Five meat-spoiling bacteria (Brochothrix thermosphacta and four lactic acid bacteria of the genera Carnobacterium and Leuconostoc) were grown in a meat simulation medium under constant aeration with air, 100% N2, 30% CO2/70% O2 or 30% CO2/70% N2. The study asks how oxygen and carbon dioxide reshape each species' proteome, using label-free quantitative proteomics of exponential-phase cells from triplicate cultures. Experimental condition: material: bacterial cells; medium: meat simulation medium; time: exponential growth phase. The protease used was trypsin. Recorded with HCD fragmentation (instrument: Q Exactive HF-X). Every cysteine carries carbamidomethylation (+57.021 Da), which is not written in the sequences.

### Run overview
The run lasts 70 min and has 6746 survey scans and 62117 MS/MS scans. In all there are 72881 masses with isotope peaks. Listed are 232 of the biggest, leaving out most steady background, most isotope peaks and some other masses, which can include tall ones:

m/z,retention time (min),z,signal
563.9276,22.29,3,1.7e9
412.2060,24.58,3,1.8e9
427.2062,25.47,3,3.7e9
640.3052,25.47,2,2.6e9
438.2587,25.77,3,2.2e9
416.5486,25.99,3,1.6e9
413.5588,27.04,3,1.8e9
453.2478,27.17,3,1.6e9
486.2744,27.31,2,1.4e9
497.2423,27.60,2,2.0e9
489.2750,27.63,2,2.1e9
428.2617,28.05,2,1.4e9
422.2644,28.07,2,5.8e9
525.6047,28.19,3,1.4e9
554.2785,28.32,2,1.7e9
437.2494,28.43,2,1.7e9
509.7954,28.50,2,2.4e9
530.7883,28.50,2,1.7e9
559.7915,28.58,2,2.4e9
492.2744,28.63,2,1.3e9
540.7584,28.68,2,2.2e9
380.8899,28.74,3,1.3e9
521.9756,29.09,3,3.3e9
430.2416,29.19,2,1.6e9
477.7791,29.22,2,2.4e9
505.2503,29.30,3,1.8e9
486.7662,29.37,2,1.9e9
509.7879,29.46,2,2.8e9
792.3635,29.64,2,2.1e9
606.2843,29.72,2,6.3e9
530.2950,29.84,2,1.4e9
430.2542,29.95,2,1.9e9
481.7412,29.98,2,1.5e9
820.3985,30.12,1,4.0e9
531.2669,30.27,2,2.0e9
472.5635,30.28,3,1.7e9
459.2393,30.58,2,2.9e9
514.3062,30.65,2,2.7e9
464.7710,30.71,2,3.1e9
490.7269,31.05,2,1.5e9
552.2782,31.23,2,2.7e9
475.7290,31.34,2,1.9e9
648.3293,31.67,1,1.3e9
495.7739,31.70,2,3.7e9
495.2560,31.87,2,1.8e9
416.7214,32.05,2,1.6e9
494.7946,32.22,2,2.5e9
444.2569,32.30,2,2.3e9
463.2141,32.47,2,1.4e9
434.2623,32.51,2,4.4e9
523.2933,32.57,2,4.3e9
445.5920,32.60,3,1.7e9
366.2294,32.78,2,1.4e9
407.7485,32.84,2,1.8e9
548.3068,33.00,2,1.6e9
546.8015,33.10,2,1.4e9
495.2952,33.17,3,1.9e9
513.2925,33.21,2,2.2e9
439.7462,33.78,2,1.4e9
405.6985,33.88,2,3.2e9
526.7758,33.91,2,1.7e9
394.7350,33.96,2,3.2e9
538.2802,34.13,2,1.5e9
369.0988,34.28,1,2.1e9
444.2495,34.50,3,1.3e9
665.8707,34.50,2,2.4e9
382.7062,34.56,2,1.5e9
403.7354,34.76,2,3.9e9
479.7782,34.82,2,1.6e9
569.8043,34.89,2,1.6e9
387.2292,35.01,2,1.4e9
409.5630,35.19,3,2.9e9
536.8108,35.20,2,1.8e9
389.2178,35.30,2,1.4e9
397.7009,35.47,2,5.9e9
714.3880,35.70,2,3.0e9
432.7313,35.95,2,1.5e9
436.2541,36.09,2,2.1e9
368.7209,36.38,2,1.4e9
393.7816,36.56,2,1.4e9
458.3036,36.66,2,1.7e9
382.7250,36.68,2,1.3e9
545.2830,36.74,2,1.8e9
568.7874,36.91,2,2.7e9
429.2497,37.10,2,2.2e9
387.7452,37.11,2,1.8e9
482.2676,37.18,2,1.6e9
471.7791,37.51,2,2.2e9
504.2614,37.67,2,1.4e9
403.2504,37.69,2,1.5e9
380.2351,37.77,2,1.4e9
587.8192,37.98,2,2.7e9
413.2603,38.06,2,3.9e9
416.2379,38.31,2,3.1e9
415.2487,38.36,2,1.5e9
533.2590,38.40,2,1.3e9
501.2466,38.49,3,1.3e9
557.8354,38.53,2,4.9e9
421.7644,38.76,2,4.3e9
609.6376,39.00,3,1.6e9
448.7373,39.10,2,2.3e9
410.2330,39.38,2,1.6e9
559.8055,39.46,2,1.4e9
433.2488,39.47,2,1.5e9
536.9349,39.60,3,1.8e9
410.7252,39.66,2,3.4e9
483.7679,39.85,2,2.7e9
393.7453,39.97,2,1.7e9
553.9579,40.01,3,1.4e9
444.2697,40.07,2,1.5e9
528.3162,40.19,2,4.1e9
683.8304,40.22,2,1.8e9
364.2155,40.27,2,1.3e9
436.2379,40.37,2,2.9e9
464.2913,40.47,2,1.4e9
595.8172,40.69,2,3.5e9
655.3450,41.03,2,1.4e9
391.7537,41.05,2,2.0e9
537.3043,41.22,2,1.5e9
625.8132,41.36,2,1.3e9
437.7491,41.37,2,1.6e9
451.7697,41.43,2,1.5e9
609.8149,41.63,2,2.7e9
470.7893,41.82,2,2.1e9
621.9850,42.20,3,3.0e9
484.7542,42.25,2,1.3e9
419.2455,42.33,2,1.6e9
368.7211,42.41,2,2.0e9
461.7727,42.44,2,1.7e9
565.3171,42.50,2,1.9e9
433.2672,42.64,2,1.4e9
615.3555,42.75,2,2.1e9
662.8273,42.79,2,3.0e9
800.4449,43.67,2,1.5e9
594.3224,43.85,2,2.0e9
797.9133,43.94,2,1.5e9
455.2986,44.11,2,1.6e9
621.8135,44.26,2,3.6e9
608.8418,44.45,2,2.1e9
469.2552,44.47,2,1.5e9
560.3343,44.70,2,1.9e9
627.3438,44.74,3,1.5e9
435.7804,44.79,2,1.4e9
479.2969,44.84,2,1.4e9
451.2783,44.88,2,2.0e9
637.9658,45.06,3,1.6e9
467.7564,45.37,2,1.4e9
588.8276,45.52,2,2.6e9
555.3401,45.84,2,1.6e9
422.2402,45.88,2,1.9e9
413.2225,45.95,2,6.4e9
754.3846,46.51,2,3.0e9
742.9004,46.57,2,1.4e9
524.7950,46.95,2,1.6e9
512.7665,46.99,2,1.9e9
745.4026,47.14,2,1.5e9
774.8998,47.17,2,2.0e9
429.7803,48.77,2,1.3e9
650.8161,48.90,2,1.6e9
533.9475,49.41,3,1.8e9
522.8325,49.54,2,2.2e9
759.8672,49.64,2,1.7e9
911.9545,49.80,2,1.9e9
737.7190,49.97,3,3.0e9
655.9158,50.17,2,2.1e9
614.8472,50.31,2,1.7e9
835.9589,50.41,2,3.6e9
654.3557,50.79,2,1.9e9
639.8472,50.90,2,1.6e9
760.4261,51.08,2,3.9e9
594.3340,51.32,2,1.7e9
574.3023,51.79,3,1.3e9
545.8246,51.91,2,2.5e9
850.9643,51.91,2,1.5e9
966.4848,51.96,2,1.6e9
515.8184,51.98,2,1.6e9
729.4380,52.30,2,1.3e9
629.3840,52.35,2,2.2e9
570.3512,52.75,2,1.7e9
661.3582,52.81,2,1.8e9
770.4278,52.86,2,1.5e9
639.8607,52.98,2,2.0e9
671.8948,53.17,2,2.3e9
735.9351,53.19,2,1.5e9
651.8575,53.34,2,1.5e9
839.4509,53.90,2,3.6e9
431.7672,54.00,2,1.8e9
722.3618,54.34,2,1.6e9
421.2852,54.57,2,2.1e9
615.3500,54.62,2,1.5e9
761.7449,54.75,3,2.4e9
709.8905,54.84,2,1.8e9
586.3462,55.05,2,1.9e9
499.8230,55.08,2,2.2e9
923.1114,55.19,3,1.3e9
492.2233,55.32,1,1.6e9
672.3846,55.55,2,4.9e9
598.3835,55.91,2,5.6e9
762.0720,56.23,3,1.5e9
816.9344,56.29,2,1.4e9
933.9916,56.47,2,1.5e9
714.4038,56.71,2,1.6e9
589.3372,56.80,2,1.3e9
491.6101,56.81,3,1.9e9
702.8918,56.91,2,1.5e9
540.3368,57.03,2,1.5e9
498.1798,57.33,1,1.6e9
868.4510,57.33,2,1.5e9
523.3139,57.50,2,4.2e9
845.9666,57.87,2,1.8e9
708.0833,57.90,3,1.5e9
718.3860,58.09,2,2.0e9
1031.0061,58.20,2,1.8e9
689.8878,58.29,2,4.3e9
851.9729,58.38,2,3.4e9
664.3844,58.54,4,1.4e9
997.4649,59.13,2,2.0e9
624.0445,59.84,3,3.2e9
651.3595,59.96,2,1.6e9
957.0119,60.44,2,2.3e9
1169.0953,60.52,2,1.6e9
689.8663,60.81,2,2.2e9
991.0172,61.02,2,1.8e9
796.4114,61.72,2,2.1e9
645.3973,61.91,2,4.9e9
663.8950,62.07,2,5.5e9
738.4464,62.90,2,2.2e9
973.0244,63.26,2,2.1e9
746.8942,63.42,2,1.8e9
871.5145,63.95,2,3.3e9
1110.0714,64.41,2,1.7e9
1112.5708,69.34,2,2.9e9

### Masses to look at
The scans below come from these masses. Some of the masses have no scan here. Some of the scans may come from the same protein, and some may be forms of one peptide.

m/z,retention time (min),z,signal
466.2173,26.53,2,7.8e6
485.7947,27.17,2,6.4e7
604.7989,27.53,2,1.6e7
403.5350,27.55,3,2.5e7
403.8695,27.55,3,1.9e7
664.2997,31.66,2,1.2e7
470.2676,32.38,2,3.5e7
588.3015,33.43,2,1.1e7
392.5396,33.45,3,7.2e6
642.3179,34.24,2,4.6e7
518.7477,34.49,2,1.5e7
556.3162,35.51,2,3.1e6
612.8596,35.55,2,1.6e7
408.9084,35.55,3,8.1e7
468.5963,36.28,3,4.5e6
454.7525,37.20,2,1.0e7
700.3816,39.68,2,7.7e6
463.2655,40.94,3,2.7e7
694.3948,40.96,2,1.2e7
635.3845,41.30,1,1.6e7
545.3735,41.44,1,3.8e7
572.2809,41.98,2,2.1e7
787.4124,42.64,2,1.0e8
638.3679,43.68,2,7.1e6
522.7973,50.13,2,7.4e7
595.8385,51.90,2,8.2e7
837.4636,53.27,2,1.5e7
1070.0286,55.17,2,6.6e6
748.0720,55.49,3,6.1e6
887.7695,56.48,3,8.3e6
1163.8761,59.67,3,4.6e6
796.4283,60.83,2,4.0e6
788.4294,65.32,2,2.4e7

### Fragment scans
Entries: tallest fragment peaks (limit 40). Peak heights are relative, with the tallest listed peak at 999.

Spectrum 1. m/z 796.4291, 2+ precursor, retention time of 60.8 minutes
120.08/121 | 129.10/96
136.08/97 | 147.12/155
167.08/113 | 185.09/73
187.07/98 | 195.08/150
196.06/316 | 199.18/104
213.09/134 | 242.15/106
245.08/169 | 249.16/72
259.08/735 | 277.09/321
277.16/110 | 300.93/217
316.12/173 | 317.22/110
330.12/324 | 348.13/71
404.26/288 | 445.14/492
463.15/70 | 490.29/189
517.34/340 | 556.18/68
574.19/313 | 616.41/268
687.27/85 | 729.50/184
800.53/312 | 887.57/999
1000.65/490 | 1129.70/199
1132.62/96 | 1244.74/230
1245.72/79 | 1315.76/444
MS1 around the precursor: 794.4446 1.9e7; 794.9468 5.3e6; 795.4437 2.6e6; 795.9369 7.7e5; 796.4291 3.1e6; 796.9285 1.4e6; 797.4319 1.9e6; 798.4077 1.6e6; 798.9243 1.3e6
Candidates, best first:
1) EM(+15.99)ADELSALVLSGLK	confident, 99%
Annotated peaks: 129.10 = y1-18, 147.12 = y1, 187.07 = int AD, 213.09 = b2-64, 245.08 = int DE, 259.08 = b2-18, 277.09 = b2, 316.12 = int ADE, 317.22 = y3, 330.12 = b3-18, 348.13 = b3, 404.26 = y4, 445.14 = b4-18, 463.15 = b4, 517.34 = y5, 574.19 = b5-18, 616.41 = y6, 687.27 = b6-18, 729.50 = y7, 800.53 = y8, 887.57 = y9, 1000.65 = y10, 1129.70 = y11, 1244.74 = y12, 1315.76 = y13

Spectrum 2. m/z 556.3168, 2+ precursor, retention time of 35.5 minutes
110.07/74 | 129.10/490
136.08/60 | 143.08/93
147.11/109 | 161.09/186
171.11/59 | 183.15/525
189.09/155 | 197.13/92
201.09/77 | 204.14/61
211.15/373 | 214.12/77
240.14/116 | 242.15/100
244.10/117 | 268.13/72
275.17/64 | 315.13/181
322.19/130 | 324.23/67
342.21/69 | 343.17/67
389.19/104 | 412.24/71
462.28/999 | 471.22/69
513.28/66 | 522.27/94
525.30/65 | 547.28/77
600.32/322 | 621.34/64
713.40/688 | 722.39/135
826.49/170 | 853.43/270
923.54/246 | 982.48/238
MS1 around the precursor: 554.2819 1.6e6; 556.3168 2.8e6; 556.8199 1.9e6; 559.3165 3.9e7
Candidates, best first:
1) TSPIISTHAGK	confident, 99%
Annotated peaks: 110.07 = imm. H, 129.10 = y1-18, 147.11 = y1, 161.09 = a2, 183.15 = int PI-28, 189.09 = b2, 204.14 = y2, 211.15 = int PI, 268.13 = b3-18, 275.17 = y3, 324.23 = int PII, 412.24 = y4, 462.28 = y9^2, 513.28 = y5, 600.32 = y6, 713.40 = y7, 826.49 = y8, 923.54 = y9

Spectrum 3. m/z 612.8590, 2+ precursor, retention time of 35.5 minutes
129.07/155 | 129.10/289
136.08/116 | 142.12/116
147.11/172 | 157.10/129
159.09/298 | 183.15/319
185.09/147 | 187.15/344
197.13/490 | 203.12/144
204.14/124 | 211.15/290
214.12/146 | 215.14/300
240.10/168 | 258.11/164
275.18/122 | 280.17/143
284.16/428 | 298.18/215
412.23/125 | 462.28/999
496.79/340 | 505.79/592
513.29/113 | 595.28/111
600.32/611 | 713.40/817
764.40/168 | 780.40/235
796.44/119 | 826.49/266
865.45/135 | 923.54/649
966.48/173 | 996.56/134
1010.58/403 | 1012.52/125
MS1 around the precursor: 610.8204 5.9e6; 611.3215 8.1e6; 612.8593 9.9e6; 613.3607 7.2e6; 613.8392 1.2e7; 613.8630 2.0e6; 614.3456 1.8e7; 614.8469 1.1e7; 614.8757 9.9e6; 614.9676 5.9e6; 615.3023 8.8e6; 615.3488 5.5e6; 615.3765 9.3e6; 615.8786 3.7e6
Compared with scan 2, this peptide measures about 113.08 Da heavier. Recurring here: scan 2's y3, y4, y5, y6, y7, y8, y9 and y9^2.
Candidates, best first:
1) LTSPIISTHAGK	confident, 99%
Annotated peaks: 129.07 = int AG, 129.10 = y1-18, 147.11 = y1, 157.10 = int SP-28, 183.15 = int PI-28, 185.09 = int SP, 187.15 = a2, 197.13 = b2-18, 204.14 = y2, 211.15 = int PI, 215.14 = b2, 275.18 = y3, 280.17 = int SPI-18, 284.16 = b3-18, 298.18 = int SPI, 412.23 = y4, 462.28 = y9^2, 496.79 = y10-18^2, 505.79 = y10^2, 513.29 = y5, 600.32 = y6, 713.40 = y7, 826.49 = y8, 923.54 = y9, 1010.58 = y10

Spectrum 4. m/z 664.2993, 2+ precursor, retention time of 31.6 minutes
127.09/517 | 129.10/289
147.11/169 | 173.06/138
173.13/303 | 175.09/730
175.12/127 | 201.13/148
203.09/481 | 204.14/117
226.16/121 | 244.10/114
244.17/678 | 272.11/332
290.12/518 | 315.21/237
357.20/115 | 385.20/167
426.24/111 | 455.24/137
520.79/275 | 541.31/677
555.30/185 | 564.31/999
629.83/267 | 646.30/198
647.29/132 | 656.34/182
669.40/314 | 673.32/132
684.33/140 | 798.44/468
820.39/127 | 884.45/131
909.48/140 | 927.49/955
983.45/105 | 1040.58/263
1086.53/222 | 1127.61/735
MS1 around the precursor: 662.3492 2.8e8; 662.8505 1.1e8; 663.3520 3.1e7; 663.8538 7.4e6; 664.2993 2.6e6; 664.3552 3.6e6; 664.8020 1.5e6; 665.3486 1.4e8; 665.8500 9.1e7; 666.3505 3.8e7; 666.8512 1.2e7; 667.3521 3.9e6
Candidates, best first:
1) DGATYFHCTAGK	probable, 90%
Annotated peaks: 129.10 = y1-18, 147.11 = y1, 173.06 = b2, 204.14 = y2, 244.10 = b3, 673.32 = y6, 820.39 = y7, 983.45 = y8

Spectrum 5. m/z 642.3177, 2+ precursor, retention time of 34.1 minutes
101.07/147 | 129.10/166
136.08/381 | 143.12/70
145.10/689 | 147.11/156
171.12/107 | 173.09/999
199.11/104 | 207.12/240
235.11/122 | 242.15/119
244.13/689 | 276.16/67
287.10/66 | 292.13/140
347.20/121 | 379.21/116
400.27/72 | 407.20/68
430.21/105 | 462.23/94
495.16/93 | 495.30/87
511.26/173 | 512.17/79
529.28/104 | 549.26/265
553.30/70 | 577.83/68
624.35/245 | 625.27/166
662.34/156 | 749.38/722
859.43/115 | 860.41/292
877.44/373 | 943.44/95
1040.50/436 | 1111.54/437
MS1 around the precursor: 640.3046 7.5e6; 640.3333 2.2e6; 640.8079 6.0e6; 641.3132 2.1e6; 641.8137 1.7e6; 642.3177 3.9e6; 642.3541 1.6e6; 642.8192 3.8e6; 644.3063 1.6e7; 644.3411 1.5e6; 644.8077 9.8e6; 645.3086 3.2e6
Candidates, best first:
1) TAAYQGLSDTEK	confident, 99%
Annotated peaks: 101.07 = imm. Q, 129.10 = y1-18, 136.08 = imm. Y, 143.12 = int GL-28, 145.10 = a2, 147.11 = y1, 171.12 = int GL, 173.09 = b2, 207.12 = int AY-28, 235.11 = int AY, 244.13 = b3, 276.16 = y2, 292.13 = int YQ, 379.21 = a4, 407.20 = b4, 430.21 = y8-18^2, 749.38 = y7, 859.43 = y8-18, 860.41 = y8-17, 877.44 = y8, 1040.50 = y9, 1111.54 = y10

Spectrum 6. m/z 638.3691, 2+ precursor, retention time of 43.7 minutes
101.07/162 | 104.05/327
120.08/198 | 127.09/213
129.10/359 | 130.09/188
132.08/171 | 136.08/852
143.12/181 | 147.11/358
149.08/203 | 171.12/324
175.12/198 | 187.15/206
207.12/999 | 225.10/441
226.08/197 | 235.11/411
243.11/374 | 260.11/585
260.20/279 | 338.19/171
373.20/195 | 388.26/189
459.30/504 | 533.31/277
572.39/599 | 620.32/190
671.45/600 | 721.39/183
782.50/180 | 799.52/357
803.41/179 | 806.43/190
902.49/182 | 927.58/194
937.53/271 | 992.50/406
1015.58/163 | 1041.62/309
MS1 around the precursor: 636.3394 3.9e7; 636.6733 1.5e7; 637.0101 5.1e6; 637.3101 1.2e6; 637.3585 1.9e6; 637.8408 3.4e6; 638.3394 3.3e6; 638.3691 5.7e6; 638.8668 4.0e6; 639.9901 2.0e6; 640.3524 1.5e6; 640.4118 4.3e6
Candidates, best first:
1) AYNQQVLAQLK	probable, 90%
Annotated peaks: 101.07 = imm. Q, 129.10 = y1-18, 130.09 = y1-17, 136.08 = imm. Y, 147.11 = y1, 207.12 = a2, 235.11 = b2, 243.11 = int NQ, 260.20 = y2, 388.26 = y3, 459.30 = y4, 572.39 = y5, 671.45 = y6, 782.50 = y7-17, 799.52 = y7, 927.58 = y8, 1041.62 = y9

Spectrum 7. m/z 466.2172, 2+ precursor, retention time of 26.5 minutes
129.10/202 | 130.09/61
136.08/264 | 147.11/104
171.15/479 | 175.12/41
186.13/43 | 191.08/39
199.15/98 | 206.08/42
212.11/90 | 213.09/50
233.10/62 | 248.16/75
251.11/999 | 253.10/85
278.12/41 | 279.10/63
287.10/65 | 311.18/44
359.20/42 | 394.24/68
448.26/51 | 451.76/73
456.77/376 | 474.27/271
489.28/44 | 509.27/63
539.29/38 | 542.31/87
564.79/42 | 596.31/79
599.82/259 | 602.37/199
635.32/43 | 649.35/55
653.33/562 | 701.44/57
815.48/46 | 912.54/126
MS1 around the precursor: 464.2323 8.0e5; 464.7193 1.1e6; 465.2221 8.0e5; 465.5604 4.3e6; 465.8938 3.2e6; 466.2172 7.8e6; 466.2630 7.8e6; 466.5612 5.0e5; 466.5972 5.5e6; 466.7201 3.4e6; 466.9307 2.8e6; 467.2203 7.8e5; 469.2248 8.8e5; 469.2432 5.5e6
Candidates, best first:
1) DYGGYQTK	confident, 99%
Annotated peaks: 129.10 = y1-18, 130.09 = y1-17, 136.08 = imm. Y, 147.11 = y1, 248.16 = y2, 251.11 = a2, 278.12 = int YGG, 279.10 = b2, 359.20 = y3-17, 539.29 = y4, 596.31 = y5, 635.32 = y6-18, 653.33 = y6

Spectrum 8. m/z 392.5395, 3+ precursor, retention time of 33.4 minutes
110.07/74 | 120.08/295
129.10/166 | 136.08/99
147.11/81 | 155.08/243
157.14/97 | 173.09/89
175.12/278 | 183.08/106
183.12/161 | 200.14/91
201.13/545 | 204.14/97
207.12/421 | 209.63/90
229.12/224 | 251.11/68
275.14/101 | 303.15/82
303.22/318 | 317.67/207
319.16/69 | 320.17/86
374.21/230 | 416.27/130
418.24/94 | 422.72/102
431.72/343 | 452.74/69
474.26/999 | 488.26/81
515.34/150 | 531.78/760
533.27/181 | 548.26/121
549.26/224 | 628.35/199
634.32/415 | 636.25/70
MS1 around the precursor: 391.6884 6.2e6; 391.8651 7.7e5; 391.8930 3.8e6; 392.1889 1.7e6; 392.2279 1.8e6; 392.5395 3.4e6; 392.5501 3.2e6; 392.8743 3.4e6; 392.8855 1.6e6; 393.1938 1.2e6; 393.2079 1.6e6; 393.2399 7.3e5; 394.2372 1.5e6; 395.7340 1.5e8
Candidates, best first:
1) EALDLTDDKR	confident, 99%
Annotated peaks: 173.09 = a2, 175.12 = y1, 183.08 = b2-18, 209.63 = y3^2, 303.22 = y2, 317.67 = y5^2, 374.21 = y6^2, 418.24 = y3, 422.72 = y7-18^2, 431.72 = y7^2, 488.26 = y8^2, 533.27 = y4, 634.32 = y5

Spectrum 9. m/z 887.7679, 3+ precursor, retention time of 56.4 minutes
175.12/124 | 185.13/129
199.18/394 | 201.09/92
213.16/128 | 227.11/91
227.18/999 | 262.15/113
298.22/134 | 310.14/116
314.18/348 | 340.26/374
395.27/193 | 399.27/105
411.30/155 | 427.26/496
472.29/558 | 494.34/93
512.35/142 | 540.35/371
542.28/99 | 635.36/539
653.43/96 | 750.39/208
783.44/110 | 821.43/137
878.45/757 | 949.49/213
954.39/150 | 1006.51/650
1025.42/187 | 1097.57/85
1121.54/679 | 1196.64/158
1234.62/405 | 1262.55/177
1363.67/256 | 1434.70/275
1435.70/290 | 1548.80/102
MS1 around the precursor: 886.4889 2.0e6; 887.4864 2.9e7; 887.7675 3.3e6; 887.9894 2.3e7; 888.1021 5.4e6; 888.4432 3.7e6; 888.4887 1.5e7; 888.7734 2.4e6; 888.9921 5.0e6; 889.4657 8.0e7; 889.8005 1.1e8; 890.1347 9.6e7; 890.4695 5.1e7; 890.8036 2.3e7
Candidates, best first:
1) KVTIYSFEEVPETIAYEEGEGDR	possible, 60%
Annotated peaks: 175.12 = y1, 954.39 = y8, 1025.42 = y9, 1097.57 = b9, 1196.64 = b10
Probable second peptide in the scan: ILIAELDGAGADYPLSR [z=2] - 227.18 = b2, 262.15 = y2, 340.26 = b3, 411.30 = b4, 472.29 = y4, 540.35 = b5, 635.36 = y5, 653.43 = b6, 750.39 = y6, 821.43 = y7, 878.45 = y8, 949.49 = y9, 1006.51 = y10, 1121.54 = y11, 1234.62 = y12, 1363.67 = y13, 1434.70 = y14

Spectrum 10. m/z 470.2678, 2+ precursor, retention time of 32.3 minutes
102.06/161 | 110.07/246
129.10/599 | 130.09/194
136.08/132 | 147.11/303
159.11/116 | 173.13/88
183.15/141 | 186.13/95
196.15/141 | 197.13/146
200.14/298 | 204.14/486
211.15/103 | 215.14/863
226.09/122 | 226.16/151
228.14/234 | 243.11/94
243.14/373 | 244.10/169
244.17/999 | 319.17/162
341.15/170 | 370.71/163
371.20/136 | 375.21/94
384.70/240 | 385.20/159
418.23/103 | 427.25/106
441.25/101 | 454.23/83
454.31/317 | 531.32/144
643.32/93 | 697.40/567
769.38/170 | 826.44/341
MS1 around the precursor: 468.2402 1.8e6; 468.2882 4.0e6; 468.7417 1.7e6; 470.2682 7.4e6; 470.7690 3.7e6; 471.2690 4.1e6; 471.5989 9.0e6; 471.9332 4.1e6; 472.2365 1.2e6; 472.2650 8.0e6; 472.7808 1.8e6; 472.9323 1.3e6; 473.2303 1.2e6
Candidates, best first:
1) LENEPIPK	confident, 99%
Annotated peaks: 102.06 = imm. E, 129.10 = y1-18, 130.09 = y1-17, 147.11 = y1, 183.15 = int PI-28, 211.15 = int PI, 215.14 = a2, 226.09 = int EN-18, 226.16 = y2-18, 243.14 = b2, 244.10 = int EN, 244.17 = y2, 341.15 = int NEP, 454.23 = int NEPI, 454.31 = y4, 697.40 = y6, 826.44 = y7

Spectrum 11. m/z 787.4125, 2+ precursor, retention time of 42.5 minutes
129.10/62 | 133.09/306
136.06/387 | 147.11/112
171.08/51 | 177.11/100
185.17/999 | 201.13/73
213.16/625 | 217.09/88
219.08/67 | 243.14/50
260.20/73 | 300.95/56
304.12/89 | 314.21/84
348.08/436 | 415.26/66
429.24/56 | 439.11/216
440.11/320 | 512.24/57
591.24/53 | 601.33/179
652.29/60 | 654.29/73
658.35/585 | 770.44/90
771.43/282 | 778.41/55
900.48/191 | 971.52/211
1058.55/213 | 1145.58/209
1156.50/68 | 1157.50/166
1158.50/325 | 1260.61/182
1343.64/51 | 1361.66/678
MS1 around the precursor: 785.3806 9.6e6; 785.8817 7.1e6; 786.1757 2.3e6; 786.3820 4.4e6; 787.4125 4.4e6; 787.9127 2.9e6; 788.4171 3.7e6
Candidates, best first:
1) IVTDSSAELGPDEIK	confident, 99%
Annotated peaks: 129.10 = y1-18, 147.11 = y1, 185.17 = a2, 201.13 = int VT, 213.16 = b2, 217.09 = int TD, 243.14 = int EL, 260.20 = y2, 304.12 = int TDS, 314.21 = b3, 429.24 = b4, 601.33 = y5, 658.35 = y6, 771.43 = y7, 778.41 = precursor-18^2, 900.48 = y8, 971.52 = y9, 1058.55 = y10, 1145.58 = y11, 1260.61 = y12, 1343.64 = y13-18, 1361.66 = y13

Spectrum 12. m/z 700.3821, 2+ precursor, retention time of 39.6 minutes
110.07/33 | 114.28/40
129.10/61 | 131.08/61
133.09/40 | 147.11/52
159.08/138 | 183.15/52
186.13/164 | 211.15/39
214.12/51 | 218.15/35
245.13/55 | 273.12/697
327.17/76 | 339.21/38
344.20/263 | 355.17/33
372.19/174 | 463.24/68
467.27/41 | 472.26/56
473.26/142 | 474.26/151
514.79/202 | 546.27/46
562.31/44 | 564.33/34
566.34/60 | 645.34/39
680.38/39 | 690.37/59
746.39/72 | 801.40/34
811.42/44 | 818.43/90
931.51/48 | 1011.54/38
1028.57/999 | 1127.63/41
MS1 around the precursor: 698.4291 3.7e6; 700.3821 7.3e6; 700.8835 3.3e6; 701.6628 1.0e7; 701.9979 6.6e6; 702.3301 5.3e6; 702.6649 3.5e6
Candidates, best first:
1) SANVPIQQVNMAK	confident, 99%
Annotated peaks: 129.10 = y1-18, 131.08 = a2, 147.11 = y1, 159.08 = b2, 183.15 = int PI-28, 186.13 = int NV-28, 211.15 = int PI, 214.12 = int NV, 218.15 = y2, 245.13 = a3, 273.12 = b3, 339.21 = int PIQ, 344.20 = a4, 355.17 = b4-17, 372.19 = b4, 463.24 = y4, 467.27 = int PIQQ, 514.79 = y9^2, 562.31 = y5, 564.33 = y10^2, 566.34 = int PIQQV, 680.38 = int PIQQVN, 690.37 = y6, 801.40 = y7-17, 818.43 = y7, 931.51 = y8, 1011.54 = y9-17, 1028.57 = y9, 1127.63 = y10

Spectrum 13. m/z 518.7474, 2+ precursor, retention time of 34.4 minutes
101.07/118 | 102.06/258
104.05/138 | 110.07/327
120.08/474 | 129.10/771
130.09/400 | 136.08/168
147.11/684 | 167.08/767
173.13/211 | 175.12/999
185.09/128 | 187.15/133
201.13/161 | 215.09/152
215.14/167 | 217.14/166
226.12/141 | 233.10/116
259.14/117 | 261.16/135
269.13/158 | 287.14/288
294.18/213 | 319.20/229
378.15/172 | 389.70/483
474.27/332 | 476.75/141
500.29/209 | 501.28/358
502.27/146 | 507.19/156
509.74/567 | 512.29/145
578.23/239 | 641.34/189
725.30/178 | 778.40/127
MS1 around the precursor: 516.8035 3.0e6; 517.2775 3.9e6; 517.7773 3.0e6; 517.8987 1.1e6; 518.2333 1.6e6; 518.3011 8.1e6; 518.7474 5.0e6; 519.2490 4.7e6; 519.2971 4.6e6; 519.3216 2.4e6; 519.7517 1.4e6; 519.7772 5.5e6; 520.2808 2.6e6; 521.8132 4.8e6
Candidates, best first:
1) EEHEAFFK	confident, 99%
Annotated peaks: 102.06 = a1, 110.07 = imm. H, 120.08 = imm. F, 129.10 = y1-18, 130.09 = y1-17, 147.11 = y1, 294.18 = y2, 378.15 = b3-18, 389.70 = y6^2, 507.19 = b4-18, 509.74 = precursor-18^2, 512.29 = y4, 578.23 = b5-18, 641.34 = y5, 725.30 = b6-18, 778.40 = y6

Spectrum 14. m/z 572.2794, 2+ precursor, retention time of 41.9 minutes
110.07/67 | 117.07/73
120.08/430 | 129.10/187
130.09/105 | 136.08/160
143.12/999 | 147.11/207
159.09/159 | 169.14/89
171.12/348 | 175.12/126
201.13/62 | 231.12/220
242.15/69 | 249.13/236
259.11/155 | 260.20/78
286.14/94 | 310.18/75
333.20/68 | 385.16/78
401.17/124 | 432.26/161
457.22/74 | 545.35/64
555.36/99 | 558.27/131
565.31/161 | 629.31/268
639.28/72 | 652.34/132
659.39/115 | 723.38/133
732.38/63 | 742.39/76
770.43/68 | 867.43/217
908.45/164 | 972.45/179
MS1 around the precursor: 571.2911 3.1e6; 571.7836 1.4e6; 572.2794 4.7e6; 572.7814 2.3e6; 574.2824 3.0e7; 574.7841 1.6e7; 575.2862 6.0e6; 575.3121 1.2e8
Candidates, best first:
1) EFGSADNYLK	probable, 95%
Annotated peaks: 120.08 = imm. F, 129.10 = y1-18, 130.09 = y1-17, 136.08 = imm. Y, 147.11 = y1, 249.13 = a2, 259.11 = b2-18, 260.20 = y2, 652.34 = y5, 723.38 = y6, 867.43 = y8
Probable second peptide in the scan: GIDDIATM(+15.99)YK [z=2] - 171.12 = b2, 286.14 = b3, 310.18 = y2, 401.17 = b4, 457.22 = y3, 558.27 = y4, 629.31 = y5, 742.39 = y6, 972.45 = y8

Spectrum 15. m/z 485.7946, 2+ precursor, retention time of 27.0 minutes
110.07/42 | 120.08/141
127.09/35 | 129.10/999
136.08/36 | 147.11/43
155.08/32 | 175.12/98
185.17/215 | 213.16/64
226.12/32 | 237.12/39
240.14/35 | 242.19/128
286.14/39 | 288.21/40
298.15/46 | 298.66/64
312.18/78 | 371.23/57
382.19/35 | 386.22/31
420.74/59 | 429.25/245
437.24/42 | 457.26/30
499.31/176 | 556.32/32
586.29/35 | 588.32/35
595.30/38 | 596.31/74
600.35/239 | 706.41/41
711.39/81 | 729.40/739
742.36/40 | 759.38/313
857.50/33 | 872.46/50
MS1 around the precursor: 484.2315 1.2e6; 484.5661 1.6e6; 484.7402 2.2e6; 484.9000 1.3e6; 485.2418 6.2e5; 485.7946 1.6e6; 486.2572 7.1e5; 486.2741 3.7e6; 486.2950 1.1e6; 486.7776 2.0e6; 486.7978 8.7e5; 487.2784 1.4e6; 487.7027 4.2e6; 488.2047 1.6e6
Candidates, best first:
1) LKETPNIR	confident, 99%
Annotated peaks: 175.12 = y1, 242.19 = b2, 288.21 = y2, 371.23 = b3, 420.74 = y7-17^2, 429.25 = y7^2, 499.31 = y4, 600.35 = y5, 711.39 = y6-18, 729.40 = y6, 857.50 = y7

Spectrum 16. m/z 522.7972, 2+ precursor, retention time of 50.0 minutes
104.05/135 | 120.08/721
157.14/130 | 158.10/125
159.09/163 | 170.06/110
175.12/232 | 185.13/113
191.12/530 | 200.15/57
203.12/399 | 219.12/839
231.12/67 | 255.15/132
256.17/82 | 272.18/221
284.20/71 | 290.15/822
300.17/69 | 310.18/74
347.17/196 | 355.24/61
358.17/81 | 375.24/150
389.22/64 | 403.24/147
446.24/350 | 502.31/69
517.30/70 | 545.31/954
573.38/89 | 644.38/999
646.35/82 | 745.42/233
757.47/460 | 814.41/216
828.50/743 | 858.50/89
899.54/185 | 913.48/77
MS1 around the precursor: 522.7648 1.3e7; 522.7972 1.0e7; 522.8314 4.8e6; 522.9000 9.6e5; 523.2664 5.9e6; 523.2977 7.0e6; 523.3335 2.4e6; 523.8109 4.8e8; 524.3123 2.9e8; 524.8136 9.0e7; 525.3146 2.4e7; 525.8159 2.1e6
Candidates, best first:
1) WLVELQEK	probable, 90%
Annotated peaks: 159.09 = imm. W, 272.18 = a2, 300.17 = b2, 517.30 = y4, 646.35 = y5, 745.42 = y6, 858.50 = y7

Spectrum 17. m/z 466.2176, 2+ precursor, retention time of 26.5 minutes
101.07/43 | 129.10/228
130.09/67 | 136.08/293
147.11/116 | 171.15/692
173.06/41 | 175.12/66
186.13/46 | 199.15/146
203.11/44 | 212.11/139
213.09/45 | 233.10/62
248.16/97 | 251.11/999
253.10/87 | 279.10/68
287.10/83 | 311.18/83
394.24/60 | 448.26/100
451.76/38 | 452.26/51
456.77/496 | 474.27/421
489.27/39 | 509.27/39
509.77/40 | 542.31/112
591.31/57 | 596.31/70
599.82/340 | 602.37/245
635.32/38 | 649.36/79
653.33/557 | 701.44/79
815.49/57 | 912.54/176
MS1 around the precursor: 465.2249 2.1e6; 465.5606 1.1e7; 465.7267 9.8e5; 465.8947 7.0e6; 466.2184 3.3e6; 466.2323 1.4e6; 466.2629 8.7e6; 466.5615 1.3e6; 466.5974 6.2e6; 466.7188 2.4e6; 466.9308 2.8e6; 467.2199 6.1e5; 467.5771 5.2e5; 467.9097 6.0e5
The same precursor as scan 7 and at about the same time. Recurring here: that scan's b2, y1, y2, y5 and y6.
Candidates, best first:
1) DYGGYQTK	confident, 98%
Annotated peaks: 101.07 = imm. Q, 129.10 = y1-18, 130.09 = y1-17, 136.08 = imm. Y, 147.11 = y1, 248.16 = y2, 251.11 = a2, 279.10 = b2, 596.31 = y5, 635.32 = y6-18, 653.33 = y6

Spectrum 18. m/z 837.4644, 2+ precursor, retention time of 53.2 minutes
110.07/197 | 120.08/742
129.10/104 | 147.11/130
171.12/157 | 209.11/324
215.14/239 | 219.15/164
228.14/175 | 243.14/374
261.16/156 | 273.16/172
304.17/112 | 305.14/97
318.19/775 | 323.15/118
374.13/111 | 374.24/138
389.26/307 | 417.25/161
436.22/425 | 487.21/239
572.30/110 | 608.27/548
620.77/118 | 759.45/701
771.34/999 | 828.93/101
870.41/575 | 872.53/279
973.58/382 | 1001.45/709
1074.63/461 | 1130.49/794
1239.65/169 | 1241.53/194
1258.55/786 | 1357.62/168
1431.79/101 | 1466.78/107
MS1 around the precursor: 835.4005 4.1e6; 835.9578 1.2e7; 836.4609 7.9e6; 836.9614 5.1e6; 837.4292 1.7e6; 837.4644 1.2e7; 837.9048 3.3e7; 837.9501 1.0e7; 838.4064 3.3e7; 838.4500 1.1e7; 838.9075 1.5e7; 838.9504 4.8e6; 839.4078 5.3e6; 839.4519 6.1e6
Candidates, best first:
1) (+27.99)-ITEDLTTIGTNLGGIK	likely, 80%
Annotated peaks: 129.10 = y1-18, 147.11 = y1, 215.14 = a2, 228.14 = int LGG, 243.14 = b2, 374.24 = y4, 487.21 = b4, 759.45 = y8, 872.53 = y9, 973.58 = y10, 1074.63 = y11, 1431.79 = y14

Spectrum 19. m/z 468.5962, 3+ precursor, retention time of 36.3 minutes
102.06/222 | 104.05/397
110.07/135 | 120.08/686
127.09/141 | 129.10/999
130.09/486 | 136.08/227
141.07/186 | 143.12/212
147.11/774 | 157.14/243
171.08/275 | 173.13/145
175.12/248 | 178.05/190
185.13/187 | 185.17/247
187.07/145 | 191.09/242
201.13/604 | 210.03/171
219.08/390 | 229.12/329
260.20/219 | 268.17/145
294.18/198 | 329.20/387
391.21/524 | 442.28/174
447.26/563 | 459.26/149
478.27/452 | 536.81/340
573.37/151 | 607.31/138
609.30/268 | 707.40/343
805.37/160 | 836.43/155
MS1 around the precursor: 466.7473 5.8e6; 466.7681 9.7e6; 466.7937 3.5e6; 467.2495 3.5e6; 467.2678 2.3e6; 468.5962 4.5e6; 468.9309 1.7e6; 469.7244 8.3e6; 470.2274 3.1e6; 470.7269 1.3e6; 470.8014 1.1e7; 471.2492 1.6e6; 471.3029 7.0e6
Candidates, best first:
1) M(+15.99)ALANADKEAILK	probable, 90%
Annotated peaks: 102.06 = imm. E, 104.05 = imm. M, 129.10 = y1-18, 130.09 = y1-17, 147.11 = y1, 191.09 = a2, 219.08 = b2, 260.20 = y2, 268.17 = b3-64, 447.26 = precursor-64^3, 536.81 = y10^2, 573.37 = y5

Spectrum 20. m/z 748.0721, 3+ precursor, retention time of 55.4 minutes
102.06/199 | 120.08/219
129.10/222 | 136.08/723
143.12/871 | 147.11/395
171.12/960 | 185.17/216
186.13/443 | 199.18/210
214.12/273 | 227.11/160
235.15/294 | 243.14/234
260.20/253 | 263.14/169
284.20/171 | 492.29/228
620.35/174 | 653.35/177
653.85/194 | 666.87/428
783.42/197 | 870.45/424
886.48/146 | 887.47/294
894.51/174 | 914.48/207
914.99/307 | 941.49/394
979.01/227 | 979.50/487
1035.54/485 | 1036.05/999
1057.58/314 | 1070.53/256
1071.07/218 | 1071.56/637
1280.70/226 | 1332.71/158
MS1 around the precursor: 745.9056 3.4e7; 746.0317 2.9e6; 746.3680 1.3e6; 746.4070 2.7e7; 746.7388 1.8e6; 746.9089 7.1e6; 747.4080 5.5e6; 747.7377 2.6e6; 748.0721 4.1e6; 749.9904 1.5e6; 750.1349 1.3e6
Candidates, best first:
1) VALEVRPEYLEASYQTMLK with an M+2 precursor	confident, 99%
Annotated peaks: 102.06 = imm. E, 129.10 = y1-18, 136.08 = imm. Y, 143.12 = a2, 147.11 = y1, 171.12 = b2, 227.11 = int PE, 243.14 = int LE, 260.20 = y2, 284.20 = b3, 492.29 = y4, 620.35 = y5, 783.42 = y6, 870.45 = y7, 894.51 = b8, 914.48 = y15^2, 914.99 = y15^2 M+1, 941.49 = y8, 979.01 = y16^2, 979.50 = y16^2 M+1, 1035.54 = y17^2, 1036.05 = y17^2 M+1, 1057.58 = b9, 1070.53 = y9, 1071.07 = y18^2

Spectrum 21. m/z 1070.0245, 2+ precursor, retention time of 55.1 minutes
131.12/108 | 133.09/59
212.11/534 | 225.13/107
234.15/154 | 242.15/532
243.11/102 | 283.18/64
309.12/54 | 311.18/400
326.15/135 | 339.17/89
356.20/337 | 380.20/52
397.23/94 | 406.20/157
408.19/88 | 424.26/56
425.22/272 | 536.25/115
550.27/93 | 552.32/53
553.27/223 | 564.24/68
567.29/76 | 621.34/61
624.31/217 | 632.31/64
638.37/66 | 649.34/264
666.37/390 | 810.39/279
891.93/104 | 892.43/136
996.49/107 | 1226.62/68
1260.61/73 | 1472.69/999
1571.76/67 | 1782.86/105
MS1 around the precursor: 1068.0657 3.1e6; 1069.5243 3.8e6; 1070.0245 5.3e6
Candidates, best first:
1) LQNPNVPDTYSVWAFGDSK with an M+1 precursor	confident, 99%
Annotated peaks: 212.11 = int NP, 225.13 = b2-17, 234.15 = y2, 242.15 = b2, 243.11 = int QN, 311.18 = int PNV, 326.15 = int NPN, 339.17 = b3-17, 356.20 = b3, 406.20 = y4, 425.22 = int NPNV, 550.27 = b5-17, 553.27 = y5, 567.29 = b5, 624.31 = y6, 638.37 = a6, 649.34 = b6-17, 666.37 = b6, 810.39 = y7, 891.93 = y16^2, 892.43 = y8-17, 996.49 = y9, 1260.61 = y11, 1472.69 = y13, 1571.76 = y14, 1782.86 = y16

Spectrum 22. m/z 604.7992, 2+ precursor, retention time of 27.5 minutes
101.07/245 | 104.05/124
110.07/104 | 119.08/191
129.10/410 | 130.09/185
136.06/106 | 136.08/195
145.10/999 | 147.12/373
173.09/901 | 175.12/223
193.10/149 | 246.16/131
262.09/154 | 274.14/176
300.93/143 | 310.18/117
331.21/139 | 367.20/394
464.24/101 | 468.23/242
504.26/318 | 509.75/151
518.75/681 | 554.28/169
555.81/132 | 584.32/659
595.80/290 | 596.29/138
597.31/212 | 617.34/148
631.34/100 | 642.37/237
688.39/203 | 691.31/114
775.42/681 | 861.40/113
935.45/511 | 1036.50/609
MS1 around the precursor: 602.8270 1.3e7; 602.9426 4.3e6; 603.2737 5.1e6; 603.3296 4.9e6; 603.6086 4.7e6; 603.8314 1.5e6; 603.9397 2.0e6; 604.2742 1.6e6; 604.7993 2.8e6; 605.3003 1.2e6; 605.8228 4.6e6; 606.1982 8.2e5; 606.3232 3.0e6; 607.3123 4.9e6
Candidates, best first:
1) TATCSALHGYK	confident, 99%
Annotated peaks: 110.07 = imm. H, 129.10 = y1-18, 130.09 = y1-17, 136.08 = imm. Y, 145.10 = a2, 147.12 = y1, 173.09 = b2, 262.09 = int TC, 274.14 = b3, 310.18 = y2, 367.20 = y3, 468.23 = y8^2, 504.26 = y4, 509.75 = y9-18^2, 518.75 = y9^2, 554.28 = y10^2, 595.80 = precursor-18^2, 617.34 = y5, 688.39 = y6, 775.42 = y7, 935.45 = y8, 1036.50 = y9

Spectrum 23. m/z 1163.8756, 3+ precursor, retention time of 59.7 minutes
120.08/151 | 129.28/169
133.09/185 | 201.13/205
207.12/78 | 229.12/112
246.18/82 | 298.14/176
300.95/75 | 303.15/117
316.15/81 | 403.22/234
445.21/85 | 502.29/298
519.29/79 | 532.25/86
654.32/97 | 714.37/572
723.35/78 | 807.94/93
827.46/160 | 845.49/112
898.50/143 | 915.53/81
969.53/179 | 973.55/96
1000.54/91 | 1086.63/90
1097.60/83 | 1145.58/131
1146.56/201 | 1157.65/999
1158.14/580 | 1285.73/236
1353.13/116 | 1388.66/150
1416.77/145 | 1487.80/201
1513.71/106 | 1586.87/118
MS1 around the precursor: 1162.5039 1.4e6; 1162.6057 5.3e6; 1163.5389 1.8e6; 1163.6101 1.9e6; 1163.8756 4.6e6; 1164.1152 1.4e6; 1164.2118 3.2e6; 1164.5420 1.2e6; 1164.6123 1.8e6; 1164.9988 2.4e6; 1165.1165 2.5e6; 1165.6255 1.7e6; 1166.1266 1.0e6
Candidates, best first:
1) EVSFSYADDEEACEEIKNQFQAALPDVPMR with an M+1 precursor	probable, 90%
Annotated peaks: 120.08 = imm. F, 201.13 = a2, 229.12 = b2, 298.14 = b3-18, 316.15 = b3, 403.22 = y3, 445.21 = b4-18, 502.29 = y4, 532.25 = b5-18, 714.37 = y6, 807.94 = y14^2, 827.46 = y7, 898.50 = y8, 969.53 = y9, 1353.13 = y23^2, 1388.66 = y24^2, 1513.71 = y26^2

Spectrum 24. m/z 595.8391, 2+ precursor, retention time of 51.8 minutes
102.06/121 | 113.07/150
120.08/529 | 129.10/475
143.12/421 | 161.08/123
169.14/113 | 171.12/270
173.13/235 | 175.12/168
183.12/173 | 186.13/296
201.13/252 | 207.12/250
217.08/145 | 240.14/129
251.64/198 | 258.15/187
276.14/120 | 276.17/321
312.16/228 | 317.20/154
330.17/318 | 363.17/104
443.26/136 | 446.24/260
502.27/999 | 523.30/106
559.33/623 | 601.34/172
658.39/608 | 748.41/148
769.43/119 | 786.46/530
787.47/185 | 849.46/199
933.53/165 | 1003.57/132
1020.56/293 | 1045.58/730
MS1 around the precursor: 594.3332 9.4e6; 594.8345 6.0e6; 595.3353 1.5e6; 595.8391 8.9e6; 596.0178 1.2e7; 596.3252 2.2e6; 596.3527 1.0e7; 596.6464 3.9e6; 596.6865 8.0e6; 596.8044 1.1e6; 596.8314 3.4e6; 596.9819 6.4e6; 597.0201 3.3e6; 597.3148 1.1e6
Candidates, best first:
1) GLSFQVIEAAR	confident, 99%
Annotated peaks: 102.06 = imm. E, 120.08 = imm. F, 143.12 = a2, 171.12 = b2, 173.13 = int LS-28, 175.12 = y1, 183.12 = int LS-18, 201.13 = int LS, 240.14 = b3-18, 258.15 = b3, 276.14 = int FQ, 317.20 = y3, 363.17 = int SFQ, 446.24 = y4, 502.27 = y9-17^2, 559.33 = y5, 658.39 = y6, 769.43 = y7-17, 786.46 = y7, 933.53 = y8, 1020.56 = y9

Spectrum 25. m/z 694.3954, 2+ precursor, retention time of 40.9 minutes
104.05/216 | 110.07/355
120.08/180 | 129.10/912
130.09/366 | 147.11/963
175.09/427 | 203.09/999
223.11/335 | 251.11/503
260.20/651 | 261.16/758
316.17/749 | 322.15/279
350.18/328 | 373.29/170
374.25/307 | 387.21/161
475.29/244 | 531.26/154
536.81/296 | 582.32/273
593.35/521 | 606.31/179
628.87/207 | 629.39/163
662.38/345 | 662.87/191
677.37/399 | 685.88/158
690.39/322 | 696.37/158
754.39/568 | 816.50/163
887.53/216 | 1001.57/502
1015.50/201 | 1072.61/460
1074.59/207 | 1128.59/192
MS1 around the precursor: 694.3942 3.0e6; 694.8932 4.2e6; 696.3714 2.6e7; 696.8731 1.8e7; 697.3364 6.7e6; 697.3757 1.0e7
Relative to scan 19, this peptide measures about 15.99 Da lighter. Recurring here: scan 19's y1, y2 and y10^2. Shifted by that mass: scan 19's b2 to 203.09.
Candidates, best first:
1) MALANADKEAILK	confident, 99%
Annotated peaks: 104.05 = imm. M, 129.10 = y1-18, 130.09 = y1-17, 147.11 = y1, 175.09 = a2, 203.09 = b2, 260.20 = y2, 316.17 = b3, 373.29 = y3, 387.21 = b4, 536.81 = y10^2, 593.35 = y11^2, 628.87 = y12^2, 685.88 = precursor-17^2, 816.50 = y7, 887.53 = y8, 1001.57 = y9, 1015.50 = b10, 1072.61 = y10, 1128.59 = b11

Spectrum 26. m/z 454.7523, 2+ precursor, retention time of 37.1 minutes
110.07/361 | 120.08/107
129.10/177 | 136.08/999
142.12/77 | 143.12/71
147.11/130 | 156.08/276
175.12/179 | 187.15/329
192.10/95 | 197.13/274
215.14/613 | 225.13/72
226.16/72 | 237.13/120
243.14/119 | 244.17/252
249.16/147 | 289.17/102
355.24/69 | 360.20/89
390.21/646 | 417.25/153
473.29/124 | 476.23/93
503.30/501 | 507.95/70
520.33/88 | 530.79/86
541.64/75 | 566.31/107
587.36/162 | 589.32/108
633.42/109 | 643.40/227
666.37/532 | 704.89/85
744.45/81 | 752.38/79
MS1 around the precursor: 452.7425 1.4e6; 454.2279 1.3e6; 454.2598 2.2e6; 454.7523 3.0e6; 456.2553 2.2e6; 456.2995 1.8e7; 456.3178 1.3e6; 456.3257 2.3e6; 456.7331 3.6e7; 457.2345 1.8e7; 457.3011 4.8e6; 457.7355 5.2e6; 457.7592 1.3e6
Candidates, best first:
1) ELYLTNR	confident, 99%
Annotated peaks: 136.08 = imm. Y, 175.12 = y1, 215.14 = a2, 225.13 = b2-18, 243.14 = b2, 289.17 = y2, 390.21 = y3, 503.30 = y4, 666.37 = y5

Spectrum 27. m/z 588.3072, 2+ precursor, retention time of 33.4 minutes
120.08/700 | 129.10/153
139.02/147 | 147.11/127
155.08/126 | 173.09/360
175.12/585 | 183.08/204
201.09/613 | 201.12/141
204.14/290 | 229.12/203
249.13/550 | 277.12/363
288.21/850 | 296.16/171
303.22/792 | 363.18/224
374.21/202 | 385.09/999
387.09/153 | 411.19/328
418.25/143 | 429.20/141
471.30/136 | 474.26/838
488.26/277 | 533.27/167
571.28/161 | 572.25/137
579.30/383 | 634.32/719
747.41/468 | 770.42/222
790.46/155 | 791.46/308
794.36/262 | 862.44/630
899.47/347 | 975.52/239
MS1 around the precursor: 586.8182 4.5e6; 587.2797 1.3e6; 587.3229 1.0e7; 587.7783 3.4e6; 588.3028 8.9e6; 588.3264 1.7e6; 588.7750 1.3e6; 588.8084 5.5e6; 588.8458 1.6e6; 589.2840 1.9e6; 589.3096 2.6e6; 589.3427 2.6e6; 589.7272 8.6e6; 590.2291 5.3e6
Same neutral mass as scan 8, in a different charge state and at about the same time. Shared peaks include that scan's y1, y2, y3, y4, y5, y6^2 and y8^2.
Candidates, best first:
1) EALDLTDDKR	confident, 99%
Annotated peaks: 173.09 = a2, 175.12 = y1, 183.08 = b2-18, 201.09 = b2, 201.12 = int LD-28, 229.12 = int LD, 296.16 = b3-18, 303.22 = y2, 374.21 = y6^2, 411.19 = b4-18, 418.25 = y3, 429.20 = b4, 488.26 = y8^2, 533.27 = y4, 579.30 = precursor-18^2, 634.32 = y5, 747.41 = y6, 862.44 = y7, 975.52 = y8

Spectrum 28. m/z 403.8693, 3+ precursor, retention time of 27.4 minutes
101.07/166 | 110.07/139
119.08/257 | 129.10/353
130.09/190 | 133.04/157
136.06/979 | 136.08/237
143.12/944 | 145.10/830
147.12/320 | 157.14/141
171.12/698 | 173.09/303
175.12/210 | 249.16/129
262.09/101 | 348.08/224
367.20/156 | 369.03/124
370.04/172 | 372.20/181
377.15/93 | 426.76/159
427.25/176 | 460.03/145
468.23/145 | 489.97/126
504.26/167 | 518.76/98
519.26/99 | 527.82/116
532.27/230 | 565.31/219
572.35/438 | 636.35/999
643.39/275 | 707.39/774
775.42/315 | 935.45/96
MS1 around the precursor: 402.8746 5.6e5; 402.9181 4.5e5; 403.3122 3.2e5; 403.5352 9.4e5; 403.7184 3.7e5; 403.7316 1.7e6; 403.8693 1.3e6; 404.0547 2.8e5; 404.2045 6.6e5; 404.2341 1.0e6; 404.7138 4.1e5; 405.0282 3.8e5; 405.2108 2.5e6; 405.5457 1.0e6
Candidates, best first:
1) TATCSALHGYK with an M+1 precursor	confident, 99%
Annotated peaks: 110.07 = imm. H, 129.10 = y1-18, 130.09 = y1-17, 133.04 = imm. C(cam), 136.08 = imm. Y, 145.10 = a2, 147.12 = y1, 173.09 = b2, 367.20 = y3, 468.23 = y8^2, 504.26 = y4, 518.76 = y9^2, 519.26 = y9^2 M+1, 775.42 = y7, 935.45 = y8

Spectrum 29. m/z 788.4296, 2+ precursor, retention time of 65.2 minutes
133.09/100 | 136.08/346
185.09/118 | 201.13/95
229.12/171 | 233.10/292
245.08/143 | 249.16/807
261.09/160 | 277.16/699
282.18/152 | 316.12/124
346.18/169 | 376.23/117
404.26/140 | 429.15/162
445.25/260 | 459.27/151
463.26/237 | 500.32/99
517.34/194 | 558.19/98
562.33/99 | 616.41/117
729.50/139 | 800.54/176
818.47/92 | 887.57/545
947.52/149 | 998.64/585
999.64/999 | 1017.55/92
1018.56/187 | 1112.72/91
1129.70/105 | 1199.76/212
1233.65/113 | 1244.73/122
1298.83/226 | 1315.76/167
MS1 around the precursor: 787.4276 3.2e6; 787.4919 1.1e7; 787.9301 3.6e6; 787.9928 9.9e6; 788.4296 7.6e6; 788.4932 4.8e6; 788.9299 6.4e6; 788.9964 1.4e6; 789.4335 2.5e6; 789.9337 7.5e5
Compared with scan 1, the neutral mass is about 16.00 Da lighter. Shared peaks include that scan's y5, y6, y7, y8, y9, y11, y12 and y13. Shifted by that mass: that scan's b2 to 261.09.
Candidates, best first:
1) EMADELSALVLSGLK	confident, 99%
Annotated peaks: 233.10 = a2, 261.09 = b2, 316.12 = int ADE, 404.26 = y4, 429.15 = b4-18, 517.34 = y5, 558.19 = b5-18, 616.41 = y6, 729.50 = y7, 800.54 = y8, 887.57 = y9, 1129.70 = y11, 1244.73 = y12, 1315.76 = y13

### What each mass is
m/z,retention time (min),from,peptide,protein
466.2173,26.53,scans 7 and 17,DYGGYQTK,Protein-tyrosine-phosphatase (A0A5F0N2M3)
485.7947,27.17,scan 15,LKETPNIR,DegV family protein (A0A5F0MLK1)
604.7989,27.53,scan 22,TATCSALHGYK,ASCH domain-containing protein (A0A4R9CJ67)
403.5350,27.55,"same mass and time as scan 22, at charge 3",TATCSALHGYK,ASCH domain-containing protein (A0A4R9CJ67)
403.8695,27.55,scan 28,TATCSALHGYK with an M+1 precursor,ASCH domain-containing protein (A0A4R9CJ67)
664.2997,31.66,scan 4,DGATYFHCTAGK,Protein-tyrosine-phosphatase (A0A5F0N2M3)
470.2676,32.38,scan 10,LENEPIPK,ASCH domain-containing protein (A0A4R9CJ67)
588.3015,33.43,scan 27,EALDLTDDKR,Protein-tyrosine-phosphatase (A0A5F0N2M3)
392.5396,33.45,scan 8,EALDLTDDKR,Protein-tyrosine-phosphatase (A0A5F0N2M3)
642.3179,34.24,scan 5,TAAYQGLSDTEK,ABC-2 type transporter transmembrane domain-containing protein (A0A5F0MF12)
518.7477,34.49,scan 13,EEHEAFFK,ASCH domain-containing protein (A0A4R9CJ67)
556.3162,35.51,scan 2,TSPIISTHAGK,DegV family protein (A0A5F0MLK1)
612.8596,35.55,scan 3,LTSPIISTHAGK,DegV family protein (A0A5F0MLK1)
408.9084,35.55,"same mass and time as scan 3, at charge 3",LTSPIISTHAGK,DegV family protein (A0A5F0MLK1)
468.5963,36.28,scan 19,M(+15.99)ALANADKEAILK,DegV family protein (A0A5F0MLK1)
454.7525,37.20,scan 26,ELYLTNR,Protein-tyrosine-phosphatase (A0A5F0N2M3)
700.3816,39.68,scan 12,SANVPIQQVNMAK,Protein-tyrosine-phosphatase (A0A5F0N2M3)
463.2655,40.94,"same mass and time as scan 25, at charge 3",MALANADKEAILK,DegV family protein (A0A5F0MLK1)
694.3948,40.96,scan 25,MALANADKEAILK,DegV family protein (A0A5F0MLK1)
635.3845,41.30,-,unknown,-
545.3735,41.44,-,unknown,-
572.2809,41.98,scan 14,EFGSADNYLK,Protein-tyrosine-phosphatase (A0A5F0N2M3)
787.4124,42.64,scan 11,IVTDSSAELGPDEIK,DegV family protein (A0A5F0MLK1)
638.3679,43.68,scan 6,AYNQQVLAQLK,Protein-tyrosine-phosphatase (A0A5F0N2M3)
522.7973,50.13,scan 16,WLVELQEK,DegV family protein (A0A5F0MLK1)
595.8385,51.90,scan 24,GLSFQVIEAAR,DegV family protein (A0A5F0MLK1)
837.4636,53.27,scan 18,(+27.99)-ITEDLTTIGTNLGGIK (uncertain),"ABC-2 type transporter transmembrane domain-containing protein (A0A5F0MF12), if the peptide is right"
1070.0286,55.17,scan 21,LQNPNVPDTYSVWAFGDSK with an M+1 precursor,ASCH domain-containing protein (A0A4R9CJ67)
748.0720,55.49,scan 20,VALEVRPEYLEASYQTMLK with an M+2 precursor,Protein-tyrosine-phosphatase (A0A5F0N2M3)
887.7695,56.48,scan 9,KVTIYSFEEVPETIAYEEGEGDR (uncertain),"ASCH domain-containing protein (A0A4R9CJ67), if the peptide is right"
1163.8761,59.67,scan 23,EVSFSYADDEEACEEIKNQFQAALPDVPMR with an M+1 precursor,DegV family protein (A0A5F0MLK1)
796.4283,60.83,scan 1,EM(+15.99)ADELSALVLSGLK,ASCH domain-containing protein (A0A4R9CJ67)
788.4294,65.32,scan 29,EMADELSALVLSGLK,ASCH domain-containing protein (A0A4R9CJ67)

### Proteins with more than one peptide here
- Scans 1, 10, 13, 21, 22, 28 and 29: 5 peptides of ASCH domain-containing protein (CKN69_06835, A0A4R9CJ67). These scans cover residues 15-67 and 118-125 of its 152 residues. Scan 9 may belong here too.
- Scans 2, 3, 11, 15, 16, 19, 23, 24 and 25: 8 peptides of DegV family protein (CKN69_10285, A0A5F0MLK1). These scans cover residues 6-20, 122-145, 211-256 and 259-270 of its 280 residues.
- Scans 4, 6, 7, 8, 12, 14, 17, 20, 26 and 27: 8 peptides of Protein-tyrosine-phosphatase (CKN69_04970, A0A5F0N2M3). These scans cover residues 21-28, 148-159, 193-255 and 260-266 of its 266 residues.